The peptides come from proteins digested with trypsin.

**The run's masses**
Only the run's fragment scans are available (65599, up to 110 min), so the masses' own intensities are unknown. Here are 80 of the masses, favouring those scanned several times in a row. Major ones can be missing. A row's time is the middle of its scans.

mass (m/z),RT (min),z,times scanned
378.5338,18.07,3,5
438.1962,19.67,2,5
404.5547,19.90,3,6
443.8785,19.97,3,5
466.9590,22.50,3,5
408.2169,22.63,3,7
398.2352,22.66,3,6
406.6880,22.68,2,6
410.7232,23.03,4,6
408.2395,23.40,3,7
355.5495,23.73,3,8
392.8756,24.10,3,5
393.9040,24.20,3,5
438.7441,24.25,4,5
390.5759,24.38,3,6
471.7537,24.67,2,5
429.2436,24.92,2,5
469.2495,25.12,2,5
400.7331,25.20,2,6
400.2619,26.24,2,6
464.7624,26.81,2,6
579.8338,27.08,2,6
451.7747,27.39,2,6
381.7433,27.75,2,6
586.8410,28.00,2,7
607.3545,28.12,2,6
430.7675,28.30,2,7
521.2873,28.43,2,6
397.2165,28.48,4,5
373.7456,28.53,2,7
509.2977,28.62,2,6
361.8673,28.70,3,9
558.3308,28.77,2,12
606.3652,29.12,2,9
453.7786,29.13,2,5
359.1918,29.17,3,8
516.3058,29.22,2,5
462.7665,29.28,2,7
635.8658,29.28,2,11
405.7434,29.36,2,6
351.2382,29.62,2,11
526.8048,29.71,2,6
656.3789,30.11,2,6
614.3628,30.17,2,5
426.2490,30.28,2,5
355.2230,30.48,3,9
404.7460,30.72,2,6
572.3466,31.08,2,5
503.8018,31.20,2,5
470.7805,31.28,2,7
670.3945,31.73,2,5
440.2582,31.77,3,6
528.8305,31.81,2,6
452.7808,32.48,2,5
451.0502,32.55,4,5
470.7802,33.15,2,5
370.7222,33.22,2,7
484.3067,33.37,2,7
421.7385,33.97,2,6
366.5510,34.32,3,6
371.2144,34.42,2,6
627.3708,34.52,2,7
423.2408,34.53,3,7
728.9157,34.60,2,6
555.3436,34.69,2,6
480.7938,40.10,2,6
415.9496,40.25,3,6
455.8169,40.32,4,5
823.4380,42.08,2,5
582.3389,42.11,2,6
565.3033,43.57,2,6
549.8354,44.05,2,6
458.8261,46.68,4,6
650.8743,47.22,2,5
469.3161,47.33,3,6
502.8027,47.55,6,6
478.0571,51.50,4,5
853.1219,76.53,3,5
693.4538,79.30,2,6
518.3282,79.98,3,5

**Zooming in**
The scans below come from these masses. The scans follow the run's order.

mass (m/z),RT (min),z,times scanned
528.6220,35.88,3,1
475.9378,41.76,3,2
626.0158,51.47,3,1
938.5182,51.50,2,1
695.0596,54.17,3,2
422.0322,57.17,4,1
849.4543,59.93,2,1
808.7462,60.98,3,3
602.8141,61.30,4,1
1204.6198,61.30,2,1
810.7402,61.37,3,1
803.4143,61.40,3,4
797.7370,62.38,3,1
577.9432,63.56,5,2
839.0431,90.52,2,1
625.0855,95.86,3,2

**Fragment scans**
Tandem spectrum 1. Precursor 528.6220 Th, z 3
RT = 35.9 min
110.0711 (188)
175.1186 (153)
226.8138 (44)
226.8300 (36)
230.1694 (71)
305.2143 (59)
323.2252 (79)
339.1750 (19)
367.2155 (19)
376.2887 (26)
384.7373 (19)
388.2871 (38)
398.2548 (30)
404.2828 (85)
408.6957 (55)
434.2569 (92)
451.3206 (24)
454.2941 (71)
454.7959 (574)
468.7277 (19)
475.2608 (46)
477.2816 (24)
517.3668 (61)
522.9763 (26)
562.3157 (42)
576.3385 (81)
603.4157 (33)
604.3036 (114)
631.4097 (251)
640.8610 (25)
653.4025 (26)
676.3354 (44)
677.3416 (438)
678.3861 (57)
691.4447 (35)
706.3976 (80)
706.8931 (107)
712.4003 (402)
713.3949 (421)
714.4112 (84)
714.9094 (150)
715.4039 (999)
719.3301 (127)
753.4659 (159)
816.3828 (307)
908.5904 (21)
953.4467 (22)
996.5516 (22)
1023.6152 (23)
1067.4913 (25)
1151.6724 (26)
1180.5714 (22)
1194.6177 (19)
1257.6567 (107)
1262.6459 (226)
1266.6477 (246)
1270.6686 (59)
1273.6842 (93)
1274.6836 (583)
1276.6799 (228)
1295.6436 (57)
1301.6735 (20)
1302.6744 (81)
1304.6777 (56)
Call: (tmtpro)-VLNHPDETQAR, 99%
Fragment assignments: {"H immonium": 110.07, "y1": 175.12, "tag ion": 305.21, "a1": 376.29, "b4^2": 384.74, "b1": 404.28, "y7^2": 408.70, "y4": 475.26, "b2": 517.37, "a3": 603.42, "y5": 604.30, "b3": 631.41, "y6": 719.33, "y7": 816.38, "y8": 953.45, "y9": 1067.49, "y10": 1180.57}
Further peaks fit a co-eluting peptide: (tmtpro)-EQDISTK(tmtpro)R, 3+, precursor 528.98. Ions: b2 562.32, b3 677.34, y5 908.59, y6 1023.62, y7 1151.67

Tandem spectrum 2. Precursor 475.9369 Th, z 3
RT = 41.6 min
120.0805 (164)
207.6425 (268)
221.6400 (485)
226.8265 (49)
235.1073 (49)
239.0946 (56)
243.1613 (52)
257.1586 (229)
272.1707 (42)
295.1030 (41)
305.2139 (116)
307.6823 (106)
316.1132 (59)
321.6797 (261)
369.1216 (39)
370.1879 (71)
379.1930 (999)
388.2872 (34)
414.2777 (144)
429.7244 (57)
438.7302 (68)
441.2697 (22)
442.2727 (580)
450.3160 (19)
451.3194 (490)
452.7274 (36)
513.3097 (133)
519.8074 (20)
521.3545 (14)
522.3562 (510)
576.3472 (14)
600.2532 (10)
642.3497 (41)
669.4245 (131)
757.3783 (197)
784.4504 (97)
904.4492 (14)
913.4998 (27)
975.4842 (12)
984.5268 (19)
Call: (tmtpro)-HAEDFAK(tmtpro), 99%
Fragment assignments: {"F immonium": 120.08, "b1^2": 221.64, "b2^2": 257.16, "tag ion": 305.21, "int(AED)": 316.11, "b3^2": 321.68, "b4-H2O^2": 370.19, "b4^2": 379.19, "a1": 414.28, "b1": 442.27, "y1": 451.32, "b5^2": 452.73, "b2": 513.31, "y2": 522.36, "b3": 642.35, "y3": 669.42, "b4": 757.38, "y4": 784.45, "b5": 904.45, "y5": 913.50, "b6": 975.48, "y6": 984.53}

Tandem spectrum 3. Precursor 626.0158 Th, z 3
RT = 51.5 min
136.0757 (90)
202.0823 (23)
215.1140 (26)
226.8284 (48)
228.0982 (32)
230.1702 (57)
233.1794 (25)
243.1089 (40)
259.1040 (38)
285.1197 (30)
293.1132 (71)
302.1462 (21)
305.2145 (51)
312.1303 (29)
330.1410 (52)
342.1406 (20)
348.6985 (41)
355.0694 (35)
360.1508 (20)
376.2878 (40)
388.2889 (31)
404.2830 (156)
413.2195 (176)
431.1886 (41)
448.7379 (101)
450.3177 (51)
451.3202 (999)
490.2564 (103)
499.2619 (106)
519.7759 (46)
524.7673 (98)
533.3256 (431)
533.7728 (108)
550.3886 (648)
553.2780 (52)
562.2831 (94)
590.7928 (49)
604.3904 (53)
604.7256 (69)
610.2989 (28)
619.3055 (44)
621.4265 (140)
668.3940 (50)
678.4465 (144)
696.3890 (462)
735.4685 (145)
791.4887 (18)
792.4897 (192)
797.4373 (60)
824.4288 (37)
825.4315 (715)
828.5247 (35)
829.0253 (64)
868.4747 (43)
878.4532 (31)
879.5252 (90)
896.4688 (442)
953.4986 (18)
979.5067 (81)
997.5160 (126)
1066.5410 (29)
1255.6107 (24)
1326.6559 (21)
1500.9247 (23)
Call: (tmtpro)-VEYEATSGGGAVK(tmtpro), 99%
Fragment assignments: {"Y immonium": 136.08, "int(SGG)": 202.08, "int(GGGA)": 243.11, "int(SGGG)": 259.10, "int(EY)": 293.11, "tag ion": 305.21, "a1": 376.29, "b1": 404.28, "y1": 451.32, "b2": 533.33, "y2": 550.39, "y3": 621.43, "a3": 668.39, "y4": 678.45, "b3": 696.39, "y5": 735.47, "y6": 792.49, "a4": 797.44, "b4": 825.43, "a5": 868.47, "b5-H2O": 878.45, "y7": 879.53, "b5": 896.47, "b6-H2O": 979.51, "b6": 997.52, "b7-H2O": 1066.54, "b10": 1255.61, "b11": 1326.66}

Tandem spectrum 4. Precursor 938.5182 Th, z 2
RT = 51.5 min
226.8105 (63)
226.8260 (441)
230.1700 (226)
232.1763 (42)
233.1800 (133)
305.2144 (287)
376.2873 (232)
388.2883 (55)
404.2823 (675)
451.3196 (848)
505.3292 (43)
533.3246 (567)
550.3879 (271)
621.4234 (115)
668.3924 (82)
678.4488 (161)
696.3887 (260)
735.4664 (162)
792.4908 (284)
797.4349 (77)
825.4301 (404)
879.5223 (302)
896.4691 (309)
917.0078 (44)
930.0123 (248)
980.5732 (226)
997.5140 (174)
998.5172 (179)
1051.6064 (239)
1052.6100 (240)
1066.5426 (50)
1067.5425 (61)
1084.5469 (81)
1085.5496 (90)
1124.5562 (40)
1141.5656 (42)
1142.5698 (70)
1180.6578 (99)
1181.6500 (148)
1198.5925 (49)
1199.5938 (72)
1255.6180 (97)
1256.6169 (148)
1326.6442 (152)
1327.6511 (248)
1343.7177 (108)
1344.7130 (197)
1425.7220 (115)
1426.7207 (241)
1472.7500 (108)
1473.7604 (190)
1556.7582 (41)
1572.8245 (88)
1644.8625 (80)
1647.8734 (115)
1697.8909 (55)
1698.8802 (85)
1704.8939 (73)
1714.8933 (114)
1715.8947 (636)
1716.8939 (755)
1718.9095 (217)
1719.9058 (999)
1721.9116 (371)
The same neutral mass as scan 3, at another charge and at about the same time. Recurring here: that scan's b11, y1, y2, y3, y4, y5, y6 and y7.
Call: (tmtpro)-VEYEATSGGGAVK(tmtpro), 99%
Fragment assignments: {"tag ion": 305.21, "a1": 376.29, "b1": 404.28, "y1": 451.32, "a2": 505.33, "b2": 533.32, "y2": 550.39, "y3": 621.42, "a3": 668.39, "y4": 678.45, "b3": 696.39, "y5": 735.47, "y6": 792.49, "a4": 797.43, "b4": 825.43, "y7": 879.52, "b5": 896.47, "prec-NH3^2": 930.01, "y8": 980.57, "b6": 997.51, "b6 isotope": 998.52, "y9": 1051.61, "y9 isotope": 1052.61, "b7-H2O": 1066.54, "b7-H2O isotope": 1067.54, "b7": 1084.55, "b7 isotope": 1085.55, "b8": 1141.57, "y10": 1180.66, "b9": 1198.59, "b9 isotope": 1199.59, "b10": 1255.62, "b10 isotope": 1256.62, "b11": 1326.64, "y11": 1343.72, "b12": 1425.72, "y12": 1472.75, "y12 isotope": 1473.76}

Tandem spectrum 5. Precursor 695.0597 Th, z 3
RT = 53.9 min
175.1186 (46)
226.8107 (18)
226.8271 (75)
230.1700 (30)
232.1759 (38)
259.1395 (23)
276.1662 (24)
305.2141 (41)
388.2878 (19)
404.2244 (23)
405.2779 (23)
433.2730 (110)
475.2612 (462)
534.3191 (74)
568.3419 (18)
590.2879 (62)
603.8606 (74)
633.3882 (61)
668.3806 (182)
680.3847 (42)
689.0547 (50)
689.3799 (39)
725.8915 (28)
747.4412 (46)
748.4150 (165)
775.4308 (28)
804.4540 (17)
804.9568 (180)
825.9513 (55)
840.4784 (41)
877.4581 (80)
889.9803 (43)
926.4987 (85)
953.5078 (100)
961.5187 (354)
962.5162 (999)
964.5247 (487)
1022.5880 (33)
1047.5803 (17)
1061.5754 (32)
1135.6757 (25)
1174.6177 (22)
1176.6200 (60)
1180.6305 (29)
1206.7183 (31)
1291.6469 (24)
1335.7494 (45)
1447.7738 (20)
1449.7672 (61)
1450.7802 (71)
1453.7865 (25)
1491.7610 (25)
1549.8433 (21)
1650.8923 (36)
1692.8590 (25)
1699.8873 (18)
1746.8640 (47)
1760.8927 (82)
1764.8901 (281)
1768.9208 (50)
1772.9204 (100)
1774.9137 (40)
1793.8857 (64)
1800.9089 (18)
Call: (tmtpro)-QTVDEALK(tmtpro)DAQTR, 99%
Fragment assignments: {"y1": 175.12, "y2-NH3": 259.14, "y2": 276.17, "tag ion": 305.21, "y3": 404.22, "a1": 405.28, "b1": 433.27, "y4": 475.26, "b2": 534.32, "y7^2": 568.34, "y5": 590.29, "y8^2": 603.86, "b3": 633.39, "y9^2": 668.38, "prec-H2O^3": 689.05, "prec-NH3^3": 689.38, "y10^2": 725.89, "b8^2": 747.44, "b4": 748.42, "y11^2": 775.43, "b9^2": 804.96, "y12^2": 825.95, "b10^2": 840.48, "b5": 877.46, "y6": 1022.59, "b7": 1061.58, "y7": 1135.68, "y8": 1206.72, "y9": 1335.75, "y10": 1450.78, "y11": 1549.84, "y12": 1650.89}

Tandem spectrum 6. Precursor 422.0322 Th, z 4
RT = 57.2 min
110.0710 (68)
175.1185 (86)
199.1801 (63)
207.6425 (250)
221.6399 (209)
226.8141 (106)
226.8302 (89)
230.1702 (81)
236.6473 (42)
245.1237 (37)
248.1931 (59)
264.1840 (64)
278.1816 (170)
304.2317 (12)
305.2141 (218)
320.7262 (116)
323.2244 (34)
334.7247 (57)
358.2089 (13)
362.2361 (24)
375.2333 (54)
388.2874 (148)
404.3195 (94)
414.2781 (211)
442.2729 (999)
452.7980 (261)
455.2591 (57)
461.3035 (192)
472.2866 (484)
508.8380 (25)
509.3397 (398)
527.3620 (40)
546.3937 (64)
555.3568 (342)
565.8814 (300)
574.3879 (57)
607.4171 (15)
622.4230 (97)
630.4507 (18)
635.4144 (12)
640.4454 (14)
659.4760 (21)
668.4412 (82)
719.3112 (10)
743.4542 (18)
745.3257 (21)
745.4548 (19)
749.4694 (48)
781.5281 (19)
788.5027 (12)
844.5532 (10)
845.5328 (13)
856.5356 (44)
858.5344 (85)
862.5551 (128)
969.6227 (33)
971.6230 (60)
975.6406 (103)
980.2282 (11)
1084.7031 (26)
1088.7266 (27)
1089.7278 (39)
Call: (tmtpro)-HLIIK(tmtpro)PLSR, 99%
Fragment assignments: {"H immonium": 110.07, "y1": 175.12, "b1^2": 221.64, "y4^2": 236.65, "y2-NH3": 245.12, "b2^2": 278.18, "tag ion": 305.21, "b3^2": 334.72, "y3-NH3": 358.21, "y3": 375.23, "a1": 414.28, "b1": 442.27, "y5^2": 452.80, "y4-NH3": 455.26, "y4": 472.29, "y6^2": 509.34, "a2": 527.36, "int(IK(tmtpro))": 546.39, "b2": 555.36, "y7^2": 565.88, "b5^2": 607.42, "y8^2": 622.42, "a3": 640.45, "int(IIK(tmtpro))": 659.48, "b3": 668.44, "b4": 781.53}

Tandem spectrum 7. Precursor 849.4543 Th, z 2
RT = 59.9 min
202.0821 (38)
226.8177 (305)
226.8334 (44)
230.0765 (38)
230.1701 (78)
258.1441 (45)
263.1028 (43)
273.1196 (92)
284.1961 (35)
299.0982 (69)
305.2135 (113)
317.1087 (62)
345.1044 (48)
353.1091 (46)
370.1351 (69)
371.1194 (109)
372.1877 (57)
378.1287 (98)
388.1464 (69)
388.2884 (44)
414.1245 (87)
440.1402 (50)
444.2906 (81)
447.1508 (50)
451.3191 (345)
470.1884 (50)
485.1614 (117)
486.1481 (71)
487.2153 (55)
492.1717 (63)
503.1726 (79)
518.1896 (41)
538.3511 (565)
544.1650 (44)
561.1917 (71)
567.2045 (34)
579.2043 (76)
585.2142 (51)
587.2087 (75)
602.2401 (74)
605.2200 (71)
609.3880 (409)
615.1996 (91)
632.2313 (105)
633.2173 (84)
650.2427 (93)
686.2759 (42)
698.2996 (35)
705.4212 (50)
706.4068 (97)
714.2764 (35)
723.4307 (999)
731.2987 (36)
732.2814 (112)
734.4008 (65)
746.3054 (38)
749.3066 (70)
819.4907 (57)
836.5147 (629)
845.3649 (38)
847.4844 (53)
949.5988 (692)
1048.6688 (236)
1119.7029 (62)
Call: FDDNSAVLINASK(tmtpro), 99%
Fragment assignments: {"int(NS)": 202.08, "int(DN)": 230.08, "int(SAV)": 258.14, "b2": 263.10, "int(NSA)": 273.12, "int(AVL)": 284.20, "int(DNS-H2O)": 299.10, "tag ion": 305.21, "int(DNS)": 317.11, "int(DDN)": 345.10, "int(NSAV)": 372.19, "b3": 378.13, "int(DNSA)": 388.15, "y1": 451.32, "b4": 492.17, "y2": 538.35, "b5-H2O": 561.19, "b5": 579.20, "y3": 609.39, "b6-H2O": 632.23, "b6-NH3": 633.22, "b6": 650.24, "y4-H2O": 705.42, "y4-NH3": 706.41, "y4": 723.43, "b7-H2O": 731.30, "b7-NH3": 732.28, "b7": 749.31, "y5-NH3": 819.49, "y5": 836.51, "b8-NH3": 845.36, "y6": 949.60, "y7": 1048.67, "y8": 1119.70}

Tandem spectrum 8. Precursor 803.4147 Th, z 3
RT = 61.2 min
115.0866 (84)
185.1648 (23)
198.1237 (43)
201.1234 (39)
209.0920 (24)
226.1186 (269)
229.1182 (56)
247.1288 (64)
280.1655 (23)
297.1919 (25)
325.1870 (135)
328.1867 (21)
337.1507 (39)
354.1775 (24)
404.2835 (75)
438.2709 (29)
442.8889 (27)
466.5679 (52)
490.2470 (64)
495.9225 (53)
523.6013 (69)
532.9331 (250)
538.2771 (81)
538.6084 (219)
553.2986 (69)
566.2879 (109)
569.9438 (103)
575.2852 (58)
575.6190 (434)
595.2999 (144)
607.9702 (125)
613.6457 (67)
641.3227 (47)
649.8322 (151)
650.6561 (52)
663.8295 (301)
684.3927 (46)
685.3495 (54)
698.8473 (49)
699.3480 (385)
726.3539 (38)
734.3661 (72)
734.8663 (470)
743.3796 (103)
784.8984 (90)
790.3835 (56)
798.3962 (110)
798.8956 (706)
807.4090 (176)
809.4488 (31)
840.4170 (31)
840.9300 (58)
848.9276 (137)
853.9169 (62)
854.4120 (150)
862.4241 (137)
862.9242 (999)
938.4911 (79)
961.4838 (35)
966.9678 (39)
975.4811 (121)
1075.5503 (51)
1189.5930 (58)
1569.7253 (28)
Call: (tmtpro)-VYAGNEHNHAAQQPQVLDI, 99%
Fragment assignments: {"int(QP-CO)": 198.12, "int(QP)": 226.12, "y2-H2O": 229.12, "y2": 247.13, "int(PQV)": 325.19, "int(VLD)": 328.19, "int(QQP)": 354.18, "b1": 404.28, "int(PQVL)": 438.27, "b7^2": 538.28, "int(PQVLD)": 553.30, "b8^2": 595.30, "b9^2": 663.83, "y6": 684.39, "b10^2": 699.35, "b11-NH3^2": 726.35, "b11^2": 734.87, "b12-NH3^2": 790.38, "b12^2": 798.90, "b5": 809.45, "b13-H2O^2": 853.92, "b13-NH3^2": 854.41, "b13^2": 862.92, "b6": 938.49, "b15-NH3^2": 966.97, "b15^2": 975.48, "b7": 1075.55, "b8": 1189.59}

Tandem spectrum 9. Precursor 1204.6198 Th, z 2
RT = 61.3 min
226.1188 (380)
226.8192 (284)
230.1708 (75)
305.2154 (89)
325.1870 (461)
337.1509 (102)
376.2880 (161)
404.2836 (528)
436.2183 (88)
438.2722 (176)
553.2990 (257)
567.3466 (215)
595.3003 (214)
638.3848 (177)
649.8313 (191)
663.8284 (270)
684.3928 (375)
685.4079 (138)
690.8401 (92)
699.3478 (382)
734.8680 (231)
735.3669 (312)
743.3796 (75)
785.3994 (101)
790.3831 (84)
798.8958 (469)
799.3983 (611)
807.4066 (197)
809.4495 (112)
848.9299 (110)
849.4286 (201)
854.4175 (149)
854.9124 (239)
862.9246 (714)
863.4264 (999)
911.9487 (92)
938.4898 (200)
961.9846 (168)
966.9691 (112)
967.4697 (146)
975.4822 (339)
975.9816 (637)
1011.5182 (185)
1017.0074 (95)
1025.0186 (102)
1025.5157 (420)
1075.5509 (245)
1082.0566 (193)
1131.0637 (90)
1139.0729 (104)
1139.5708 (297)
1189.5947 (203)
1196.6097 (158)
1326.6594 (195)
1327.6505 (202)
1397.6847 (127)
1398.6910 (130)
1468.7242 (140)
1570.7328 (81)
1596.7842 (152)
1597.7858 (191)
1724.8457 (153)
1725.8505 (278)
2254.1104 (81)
Same neutral mass as scan 8, at another charge and at about the same time. The peaks in common include that scan's b8, b9^2, b10^2, b11^2, b12^2, b13^2, b15^2 and y6.
Call: (tmtpro)-VYAGNEHNHAAQQPQVLDI, 99%
Fragment assignments: {"int(QP)": 226.12, "tag ion": 305.22, "int(PQV)": 325.19, "a1": 376.29, "b1": 404.28, "int(PQVL)": 438.27, "int(PQVLD)": 553.30, "b2": 567.35, "b3": 638.38, "b9^2": 663.83, "y6": 684.39, "b10-NH3^2": 690.84, "b10^2": 699.35, "b11^2": 734.87, "b11^2 isotope": 735.37, "b12-NH3^2": 790.38, "b12^2": 798.90, "b12^2 isotope": 799.40, "b5": 809.45, "b13-NH3^2": 854.42, "b13-NH3^2 isotope": 854.91, "b13^2": 862.92, "b13^2 isotope": 863.43, "b6": 938.49, "b15-NH3^2": 966.97, "b15-NH3^2 isotope": 967.47, "b15^2": 975.48, "b15^2 isotope": 975.98, "b16^2": 1025.02, "b7": 1075.55, "b18^2": 1139.07, "b8": 1189.59, "b9": 1326.66, "b10": 1397.68, "b10 isotope": 1398.69, "b11": 1468.72, "b12": 1596.78, "b12 isotope": 1597.79, "b13": 1724.85, "b13 isotope": 1725.85}

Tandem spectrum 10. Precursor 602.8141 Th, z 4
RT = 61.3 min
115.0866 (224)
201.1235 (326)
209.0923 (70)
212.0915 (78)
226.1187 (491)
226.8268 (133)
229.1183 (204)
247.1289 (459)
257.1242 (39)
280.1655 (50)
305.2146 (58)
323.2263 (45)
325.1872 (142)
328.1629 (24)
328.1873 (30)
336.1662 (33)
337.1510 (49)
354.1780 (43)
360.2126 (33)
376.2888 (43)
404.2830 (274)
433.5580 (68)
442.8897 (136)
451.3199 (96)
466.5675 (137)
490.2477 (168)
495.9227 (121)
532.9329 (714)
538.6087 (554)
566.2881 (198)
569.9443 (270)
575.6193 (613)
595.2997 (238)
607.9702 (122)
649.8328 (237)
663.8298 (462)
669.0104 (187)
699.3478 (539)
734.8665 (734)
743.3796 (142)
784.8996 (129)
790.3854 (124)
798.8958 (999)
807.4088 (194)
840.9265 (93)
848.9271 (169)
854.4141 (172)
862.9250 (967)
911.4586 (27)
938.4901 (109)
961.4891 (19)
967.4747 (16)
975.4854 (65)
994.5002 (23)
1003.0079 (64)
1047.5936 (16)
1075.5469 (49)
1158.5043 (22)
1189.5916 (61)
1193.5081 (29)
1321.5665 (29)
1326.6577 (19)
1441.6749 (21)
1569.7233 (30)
Same neutral mass as scan 9, at another charge and at about the same time. The peaks in common include scan 9's b8, b9, b9^2, b10^2, b11^2, b12^2, b13^2 and b15^2.
Call: (tmtpro)-VYAGNEHNHAAQQPQVLDI, 99%
Fragment assignments: {"int(QP)": 226.12, "y2-H2O": 229.12, "y2": 247.13, "int(QQ)": 257.12, "tag ion": 305.21, "int(PQV)": 325.19, "int(AQQ)": 328.16, "int(VLD)": 328.19, "int(QQP)": 354.18, "y3": 360.21, "a1": 376.29, "b1": 404.28, "b9^3": 442.89, "b10^3": 466.57, "b11^3": 490.25, "b12^3": 532.93, "b13^3": 575.62, "b8^2": 595.30, "b14^3": 607.97, "b9^2": 663.83, "b10^2": 699.35, "b11^2": 734.87, "b12-NH3^2": 790.39, "b12^2": 798.90, "b13-NH3^2": 854.41, "b13^2": 862.93, "b14^2": 911.46, "b6": 938.49, "b15^2": 975.49, "b7": 1075.55, "b8": 1189.59, "b9": 1326.66}

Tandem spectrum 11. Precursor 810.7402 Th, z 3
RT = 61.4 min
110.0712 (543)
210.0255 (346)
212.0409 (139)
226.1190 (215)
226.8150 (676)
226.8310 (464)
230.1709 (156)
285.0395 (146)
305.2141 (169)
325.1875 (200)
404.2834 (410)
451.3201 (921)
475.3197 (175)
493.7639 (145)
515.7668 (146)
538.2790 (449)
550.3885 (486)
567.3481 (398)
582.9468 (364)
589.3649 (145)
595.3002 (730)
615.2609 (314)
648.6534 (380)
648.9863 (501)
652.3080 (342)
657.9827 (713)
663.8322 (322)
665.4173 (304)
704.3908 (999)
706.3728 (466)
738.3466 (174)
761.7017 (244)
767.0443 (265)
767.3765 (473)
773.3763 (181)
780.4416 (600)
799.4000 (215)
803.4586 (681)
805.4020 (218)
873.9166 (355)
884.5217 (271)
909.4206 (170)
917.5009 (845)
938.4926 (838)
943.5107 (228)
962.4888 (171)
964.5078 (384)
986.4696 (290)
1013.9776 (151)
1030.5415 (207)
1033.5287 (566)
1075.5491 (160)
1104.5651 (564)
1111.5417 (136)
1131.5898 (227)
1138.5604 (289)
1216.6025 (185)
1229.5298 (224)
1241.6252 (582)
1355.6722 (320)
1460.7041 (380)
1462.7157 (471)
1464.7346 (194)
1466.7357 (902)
Against scan 10, the neutral mass is about 21.97 Da heavier. Shared peaks include that scan's b1, b6, b7, b8^2 and b9^2.
Call: (tmtpro)-VYAGNEHNHAAQQPQVLDI with a sodium ion in place of a proton (+21.982 Da) (unlocalised), 90%
Fragment assignments: {"H immonium": 110.07, "tag ion": 305.21, "int(PQV)": 325.19, "b1": 404.28, "b7^2": 538.28, "b2": 567.35, "b8^2": 595.30, "b9^2": 663.83, "y6": 706.37, "y13-NH3^2": 738.35, "b6": 938.49, "y8": 962.49, "y18^2": 1013.98, "y9": 1033.53, "b7": 1075.55, "y10": 1104.57, "y11": 1241.63, "y12": 1355.67}

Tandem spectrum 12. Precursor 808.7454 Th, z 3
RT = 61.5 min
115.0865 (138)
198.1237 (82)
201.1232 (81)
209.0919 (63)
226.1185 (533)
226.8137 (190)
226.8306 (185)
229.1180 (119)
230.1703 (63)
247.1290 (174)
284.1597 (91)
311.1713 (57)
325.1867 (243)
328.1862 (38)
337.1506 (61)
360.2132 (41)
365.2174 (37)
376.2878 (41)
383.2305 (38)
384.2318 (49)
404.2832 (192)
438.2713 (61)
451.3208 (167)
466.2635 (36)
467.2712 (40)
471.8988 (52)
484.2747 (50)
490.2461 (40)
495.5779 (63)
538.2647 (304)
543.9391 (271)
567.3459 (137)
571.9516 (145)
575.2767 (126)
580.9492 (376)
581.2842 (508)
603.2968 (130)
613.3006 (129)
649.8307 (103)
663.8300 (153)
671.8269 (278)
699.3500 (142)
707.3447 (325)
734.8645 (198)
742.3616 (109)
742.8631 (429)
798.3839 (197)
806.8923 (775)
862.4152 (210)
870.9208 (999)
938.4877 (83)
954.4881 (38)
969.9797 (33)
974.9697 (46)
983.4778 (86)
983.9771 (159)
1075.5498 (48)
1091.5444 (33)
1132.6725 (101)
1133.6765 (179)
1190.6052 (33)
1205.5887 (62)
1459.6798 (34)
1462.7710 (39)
Compared with scan 10, the neutral mass is about 15.99 Da heavier. Shared peaks include that scan's b1, b6, y2 and y3. Shifted by that mass, divided by the ion's charge: scan 10's b7 to 1091.54, b8 to 1205.59, b8^2 to 603.30, b9^2 to 671.83, b10^2 to 707.34.
Call: (tmtpro)-VYAGNEH(ox)NHAAQQPQVLDI, 70%
Fragment assignments: {"int(QP-CO)": 198.12, "int(QP)": 226.12, "y2-H2O": 229.12, "y2": 247.13, "int(PQV)": 325.19, "int(VLD)": 328.19, "y3": 360.21, "a1": 376.29, "b1": 404.28, "int(PQVL)": 438.27, "b2": 567.35, "b8^2": 603.30, "b9^2": 671.83, "b10^2": 707.34, "y13-H2O^2": 734.86, "b11^2": 742.86, "b12-NH3^2": 798.38, "b12^2": 806.89, "b13-NH3^2": 862.42, "b13^2": 870.92, "b6": 938.49, "b15-NH3^2": 974.97, "b15^2": 983.48, "b15^2 isotope": 983.98, "b7": 1091.54, "b8": 1205.59}

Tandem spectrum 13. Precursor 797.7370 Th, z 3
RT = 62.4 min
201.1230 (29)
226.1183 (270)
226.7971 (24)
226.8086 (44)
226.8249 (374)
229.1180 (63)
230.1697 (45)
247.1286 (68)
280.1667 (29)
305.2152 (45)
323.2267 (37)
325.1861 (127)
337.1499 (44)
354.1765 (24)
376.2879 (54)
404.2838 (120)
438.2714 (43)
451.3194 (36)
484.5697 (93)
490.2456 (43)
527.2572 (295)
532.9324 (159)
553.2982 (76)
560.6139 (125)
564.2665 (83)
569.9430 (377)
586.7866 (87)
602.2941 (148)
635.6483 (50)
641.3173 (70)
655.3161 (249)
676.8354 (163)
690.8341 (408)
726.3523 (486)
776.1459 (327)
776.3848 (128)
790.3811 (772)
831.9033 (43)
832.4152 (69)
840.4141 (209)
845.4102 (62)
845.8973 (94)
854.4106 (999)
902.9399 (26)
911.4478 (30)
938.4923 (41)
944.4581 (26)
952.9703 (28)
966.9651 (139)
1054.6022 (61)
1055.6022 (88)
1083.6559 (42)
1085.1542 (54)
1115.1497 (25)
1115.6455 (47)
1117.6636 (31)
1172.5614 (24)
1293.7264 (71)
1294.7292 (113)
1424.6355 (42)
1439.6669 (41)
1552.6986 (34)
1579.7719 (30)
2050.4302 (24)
Against scan 8, the neutral mass is about 17.03 Da lighter. Recurring here: scan 8's b1, b6 and y2. Moved by the same mass, divided by the ion's charge: scan 8's b8 to 1172.56, b8^2 to 586.79, b9^2 to 655.32, b10^2 to 690.83, b11^2 to 726.35.
Call: (tmtpro)-VYAGNEHN(-nh3)HAAQQPQVLDI, 70%
Fragment assignments: {"int(QP)": 226.12, "y2-H2O": 229.12, "y2": 247.13, "tag ion": 305.22, "int(PQV)": 325.19, "int(QQP)": 354.18, "a1": 376.29, "b1": 404.28, "int(PQVL)": 438.27, "int(PQVLD)": 553.30, "b8^2": 586.79, "b9^2": 655.32, "b10^2": 690.83, "b11^2": 726.35, "b12^2": 790.38, "b13-H2O^2": 845.41, "b13-NH3^2": 845.90, "b13^2": 854.41, "b14^2": 902.94, "b6": 938.49, "b15^2": 966.97, "b8": 1172.56}

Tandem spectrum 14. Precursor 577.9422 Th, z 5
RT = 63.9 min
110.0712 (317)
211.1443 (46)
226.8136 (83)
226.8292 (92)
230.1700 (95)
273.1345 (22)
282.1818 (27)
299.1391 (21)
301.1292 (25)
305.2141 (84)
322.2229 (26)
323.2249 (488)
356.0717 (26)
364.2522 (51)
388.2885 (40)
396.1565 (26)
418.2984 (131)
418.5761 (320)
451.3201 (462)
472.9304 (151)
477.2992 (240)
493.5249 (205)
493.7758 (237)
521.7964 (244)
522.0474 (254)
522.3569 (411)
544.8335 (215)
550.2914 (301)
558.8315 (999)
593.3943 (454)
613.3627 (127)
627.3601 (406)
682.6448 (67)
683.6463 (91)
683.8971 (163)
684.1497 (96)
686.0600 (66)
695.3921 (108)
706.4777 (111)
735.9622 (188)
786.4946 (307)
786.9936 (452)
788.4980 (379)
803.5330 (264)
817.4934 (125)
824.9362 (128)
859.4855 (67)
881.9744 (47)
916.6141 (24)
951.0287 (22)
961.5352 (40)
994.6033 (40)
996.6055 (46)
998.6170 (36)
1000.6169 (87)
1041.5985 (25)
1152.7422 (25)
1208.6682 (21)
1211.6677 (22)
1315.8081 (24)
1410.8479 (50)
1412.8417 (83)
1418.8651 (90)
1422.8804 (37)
Call: unassigned

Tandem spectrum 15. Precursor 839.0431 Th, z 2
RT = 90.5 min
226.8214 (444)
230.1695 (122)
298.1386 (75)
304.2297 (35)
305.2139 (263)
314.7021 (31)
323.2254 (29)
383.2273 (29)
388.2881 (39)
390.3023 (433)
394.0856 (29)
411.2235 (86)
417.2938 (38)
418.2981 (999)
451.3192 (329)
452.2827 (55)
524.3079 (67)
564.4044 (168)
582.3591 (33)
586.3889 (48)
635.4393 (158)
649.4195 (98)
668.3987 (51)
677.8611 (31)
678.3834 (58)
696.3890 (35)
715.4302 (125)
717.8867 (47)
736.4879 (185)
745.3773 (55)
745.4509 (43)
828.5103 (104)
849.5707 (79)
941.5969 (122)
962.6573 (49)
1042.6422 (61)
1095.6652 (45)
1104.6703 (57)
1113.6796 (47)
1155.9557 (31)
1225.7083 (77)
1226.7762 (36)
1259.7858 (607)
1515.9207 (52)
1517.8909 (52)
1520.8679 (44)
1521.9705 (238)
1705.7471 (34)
Call: (tmtpro)-IPAELLTALK(tmtpro), 99%
Fragment assignments: {"int(PAE)": 298.14, "tag ion": 305.21, "a1": 390.30, "int(PAEL)": 411.22, "b1": 418.30, "y1": 451.32, "int(PAELL)": 524.31, "y2": 564.40, "b3": 586.39, "y3": 635.44, "b4": 715.43, "y4": 736.49, "b5": 828.51, "y5": 849.57, "b6": 941.60, "y6": 962.66, "b7": 1042.64, "b8-H2O": 1095.67, "b8": 1113.68, "b9": 1226.78, "y9": 1259.79}

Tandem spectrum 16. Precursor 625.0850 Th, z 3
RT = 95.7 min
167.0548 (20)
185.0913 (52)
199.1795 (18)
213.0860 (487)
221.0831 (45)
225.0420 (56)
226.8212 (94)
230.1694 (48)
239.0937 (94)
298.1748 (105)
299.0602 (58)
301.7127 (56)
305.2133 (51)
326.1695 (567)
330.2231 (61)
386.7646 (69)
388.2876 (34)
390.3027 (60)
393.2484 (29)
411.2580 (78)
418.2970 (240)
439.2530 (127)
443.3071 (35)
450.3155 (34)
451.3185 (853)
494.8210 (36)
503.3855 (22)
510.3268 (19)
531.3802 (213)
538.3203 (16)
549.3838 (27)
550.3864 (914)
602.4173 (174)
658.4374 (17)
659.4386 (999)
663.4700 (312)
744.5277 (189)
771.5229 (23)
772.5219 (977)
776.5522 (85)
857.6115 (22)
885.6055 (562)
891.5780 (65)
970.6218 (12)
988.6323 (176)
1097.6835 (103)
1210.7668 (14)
Call: (tmtpro)-LIAGILPDLLVK(tmtpro), 99%
Fragment assignments: {"int(PD-CO)": 185.09, "int(PD)": 213.09, "tag ion": 305.21, "int(LPD)": 326.17, "a1": 390.30, "b1": 418.30, "int(ILPD)": 439.25, "y1": 451.32, "y6^2": 494.82, "a2": 503.39, "b2": 531.38, "int(PDLLV)": 538.32, "y2": 550.39, "b3": 602.42, "b4": 659.44, "y3": 663.47, "a5": 744.53, "b5": 772.52, "y4": 776.55, "a6": 857.61, "b6": 885.61, "y5": 891.58, "y6-H2O": 970.62, "y6": 988.63, "b8": 1097.68, "b9": 1210.77}

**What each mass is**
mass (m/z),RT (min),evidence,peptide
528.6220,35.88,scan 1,(tmtpro)-VLNHPDETQAR
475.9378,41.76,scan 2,(tmtpro)-HAEDFAK(tmtpro)
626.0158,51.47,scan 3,(tmtpro)-VEYEATSGGGAVK(tmtpro)
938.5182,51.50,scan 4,(tmtpro)-VEYEATSGGGAVK(tmtpro)
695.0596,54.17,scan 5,(tmtpro)-QTVDEALK(tmtpro)DAQTR
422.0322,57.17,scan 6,(tmtpro)-HLIIK(tmtpro)PLSR
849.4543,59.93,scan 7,FDDNSAVLINASK(tmtpro)
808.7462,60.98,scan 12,(tmtpro)-VYAGNEH(ox)NHAAQQPQVLDI (uncertain)
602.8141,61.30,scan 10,(tmtpro)-VYAGNEHNHAAQQPQVLDI
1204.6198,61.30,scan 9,(tmtpro)-VYAGNEHNHAAQQPQVLDI
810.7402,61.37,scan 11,"(tmtpro)-VYAGNEHNHAAQQPQVLDI and a sodium ion in place of a proton (+21.982 Da), position not fixed by the fragments"
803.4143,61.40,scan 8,(tmtpro)-VYAGNEHNHAAQQPQVLDI
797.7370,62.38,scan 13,(tmtpro)-VYAGNEHN(-nh3)HAAQQPQVLDI (uncertain)
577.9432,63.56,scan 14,unknown
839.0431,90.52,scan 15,(tmtpro)-IPAELLTALK(tmtpro)
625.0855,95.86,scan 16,(tmtpro)-LIAGILPDLLVK(tmtpro)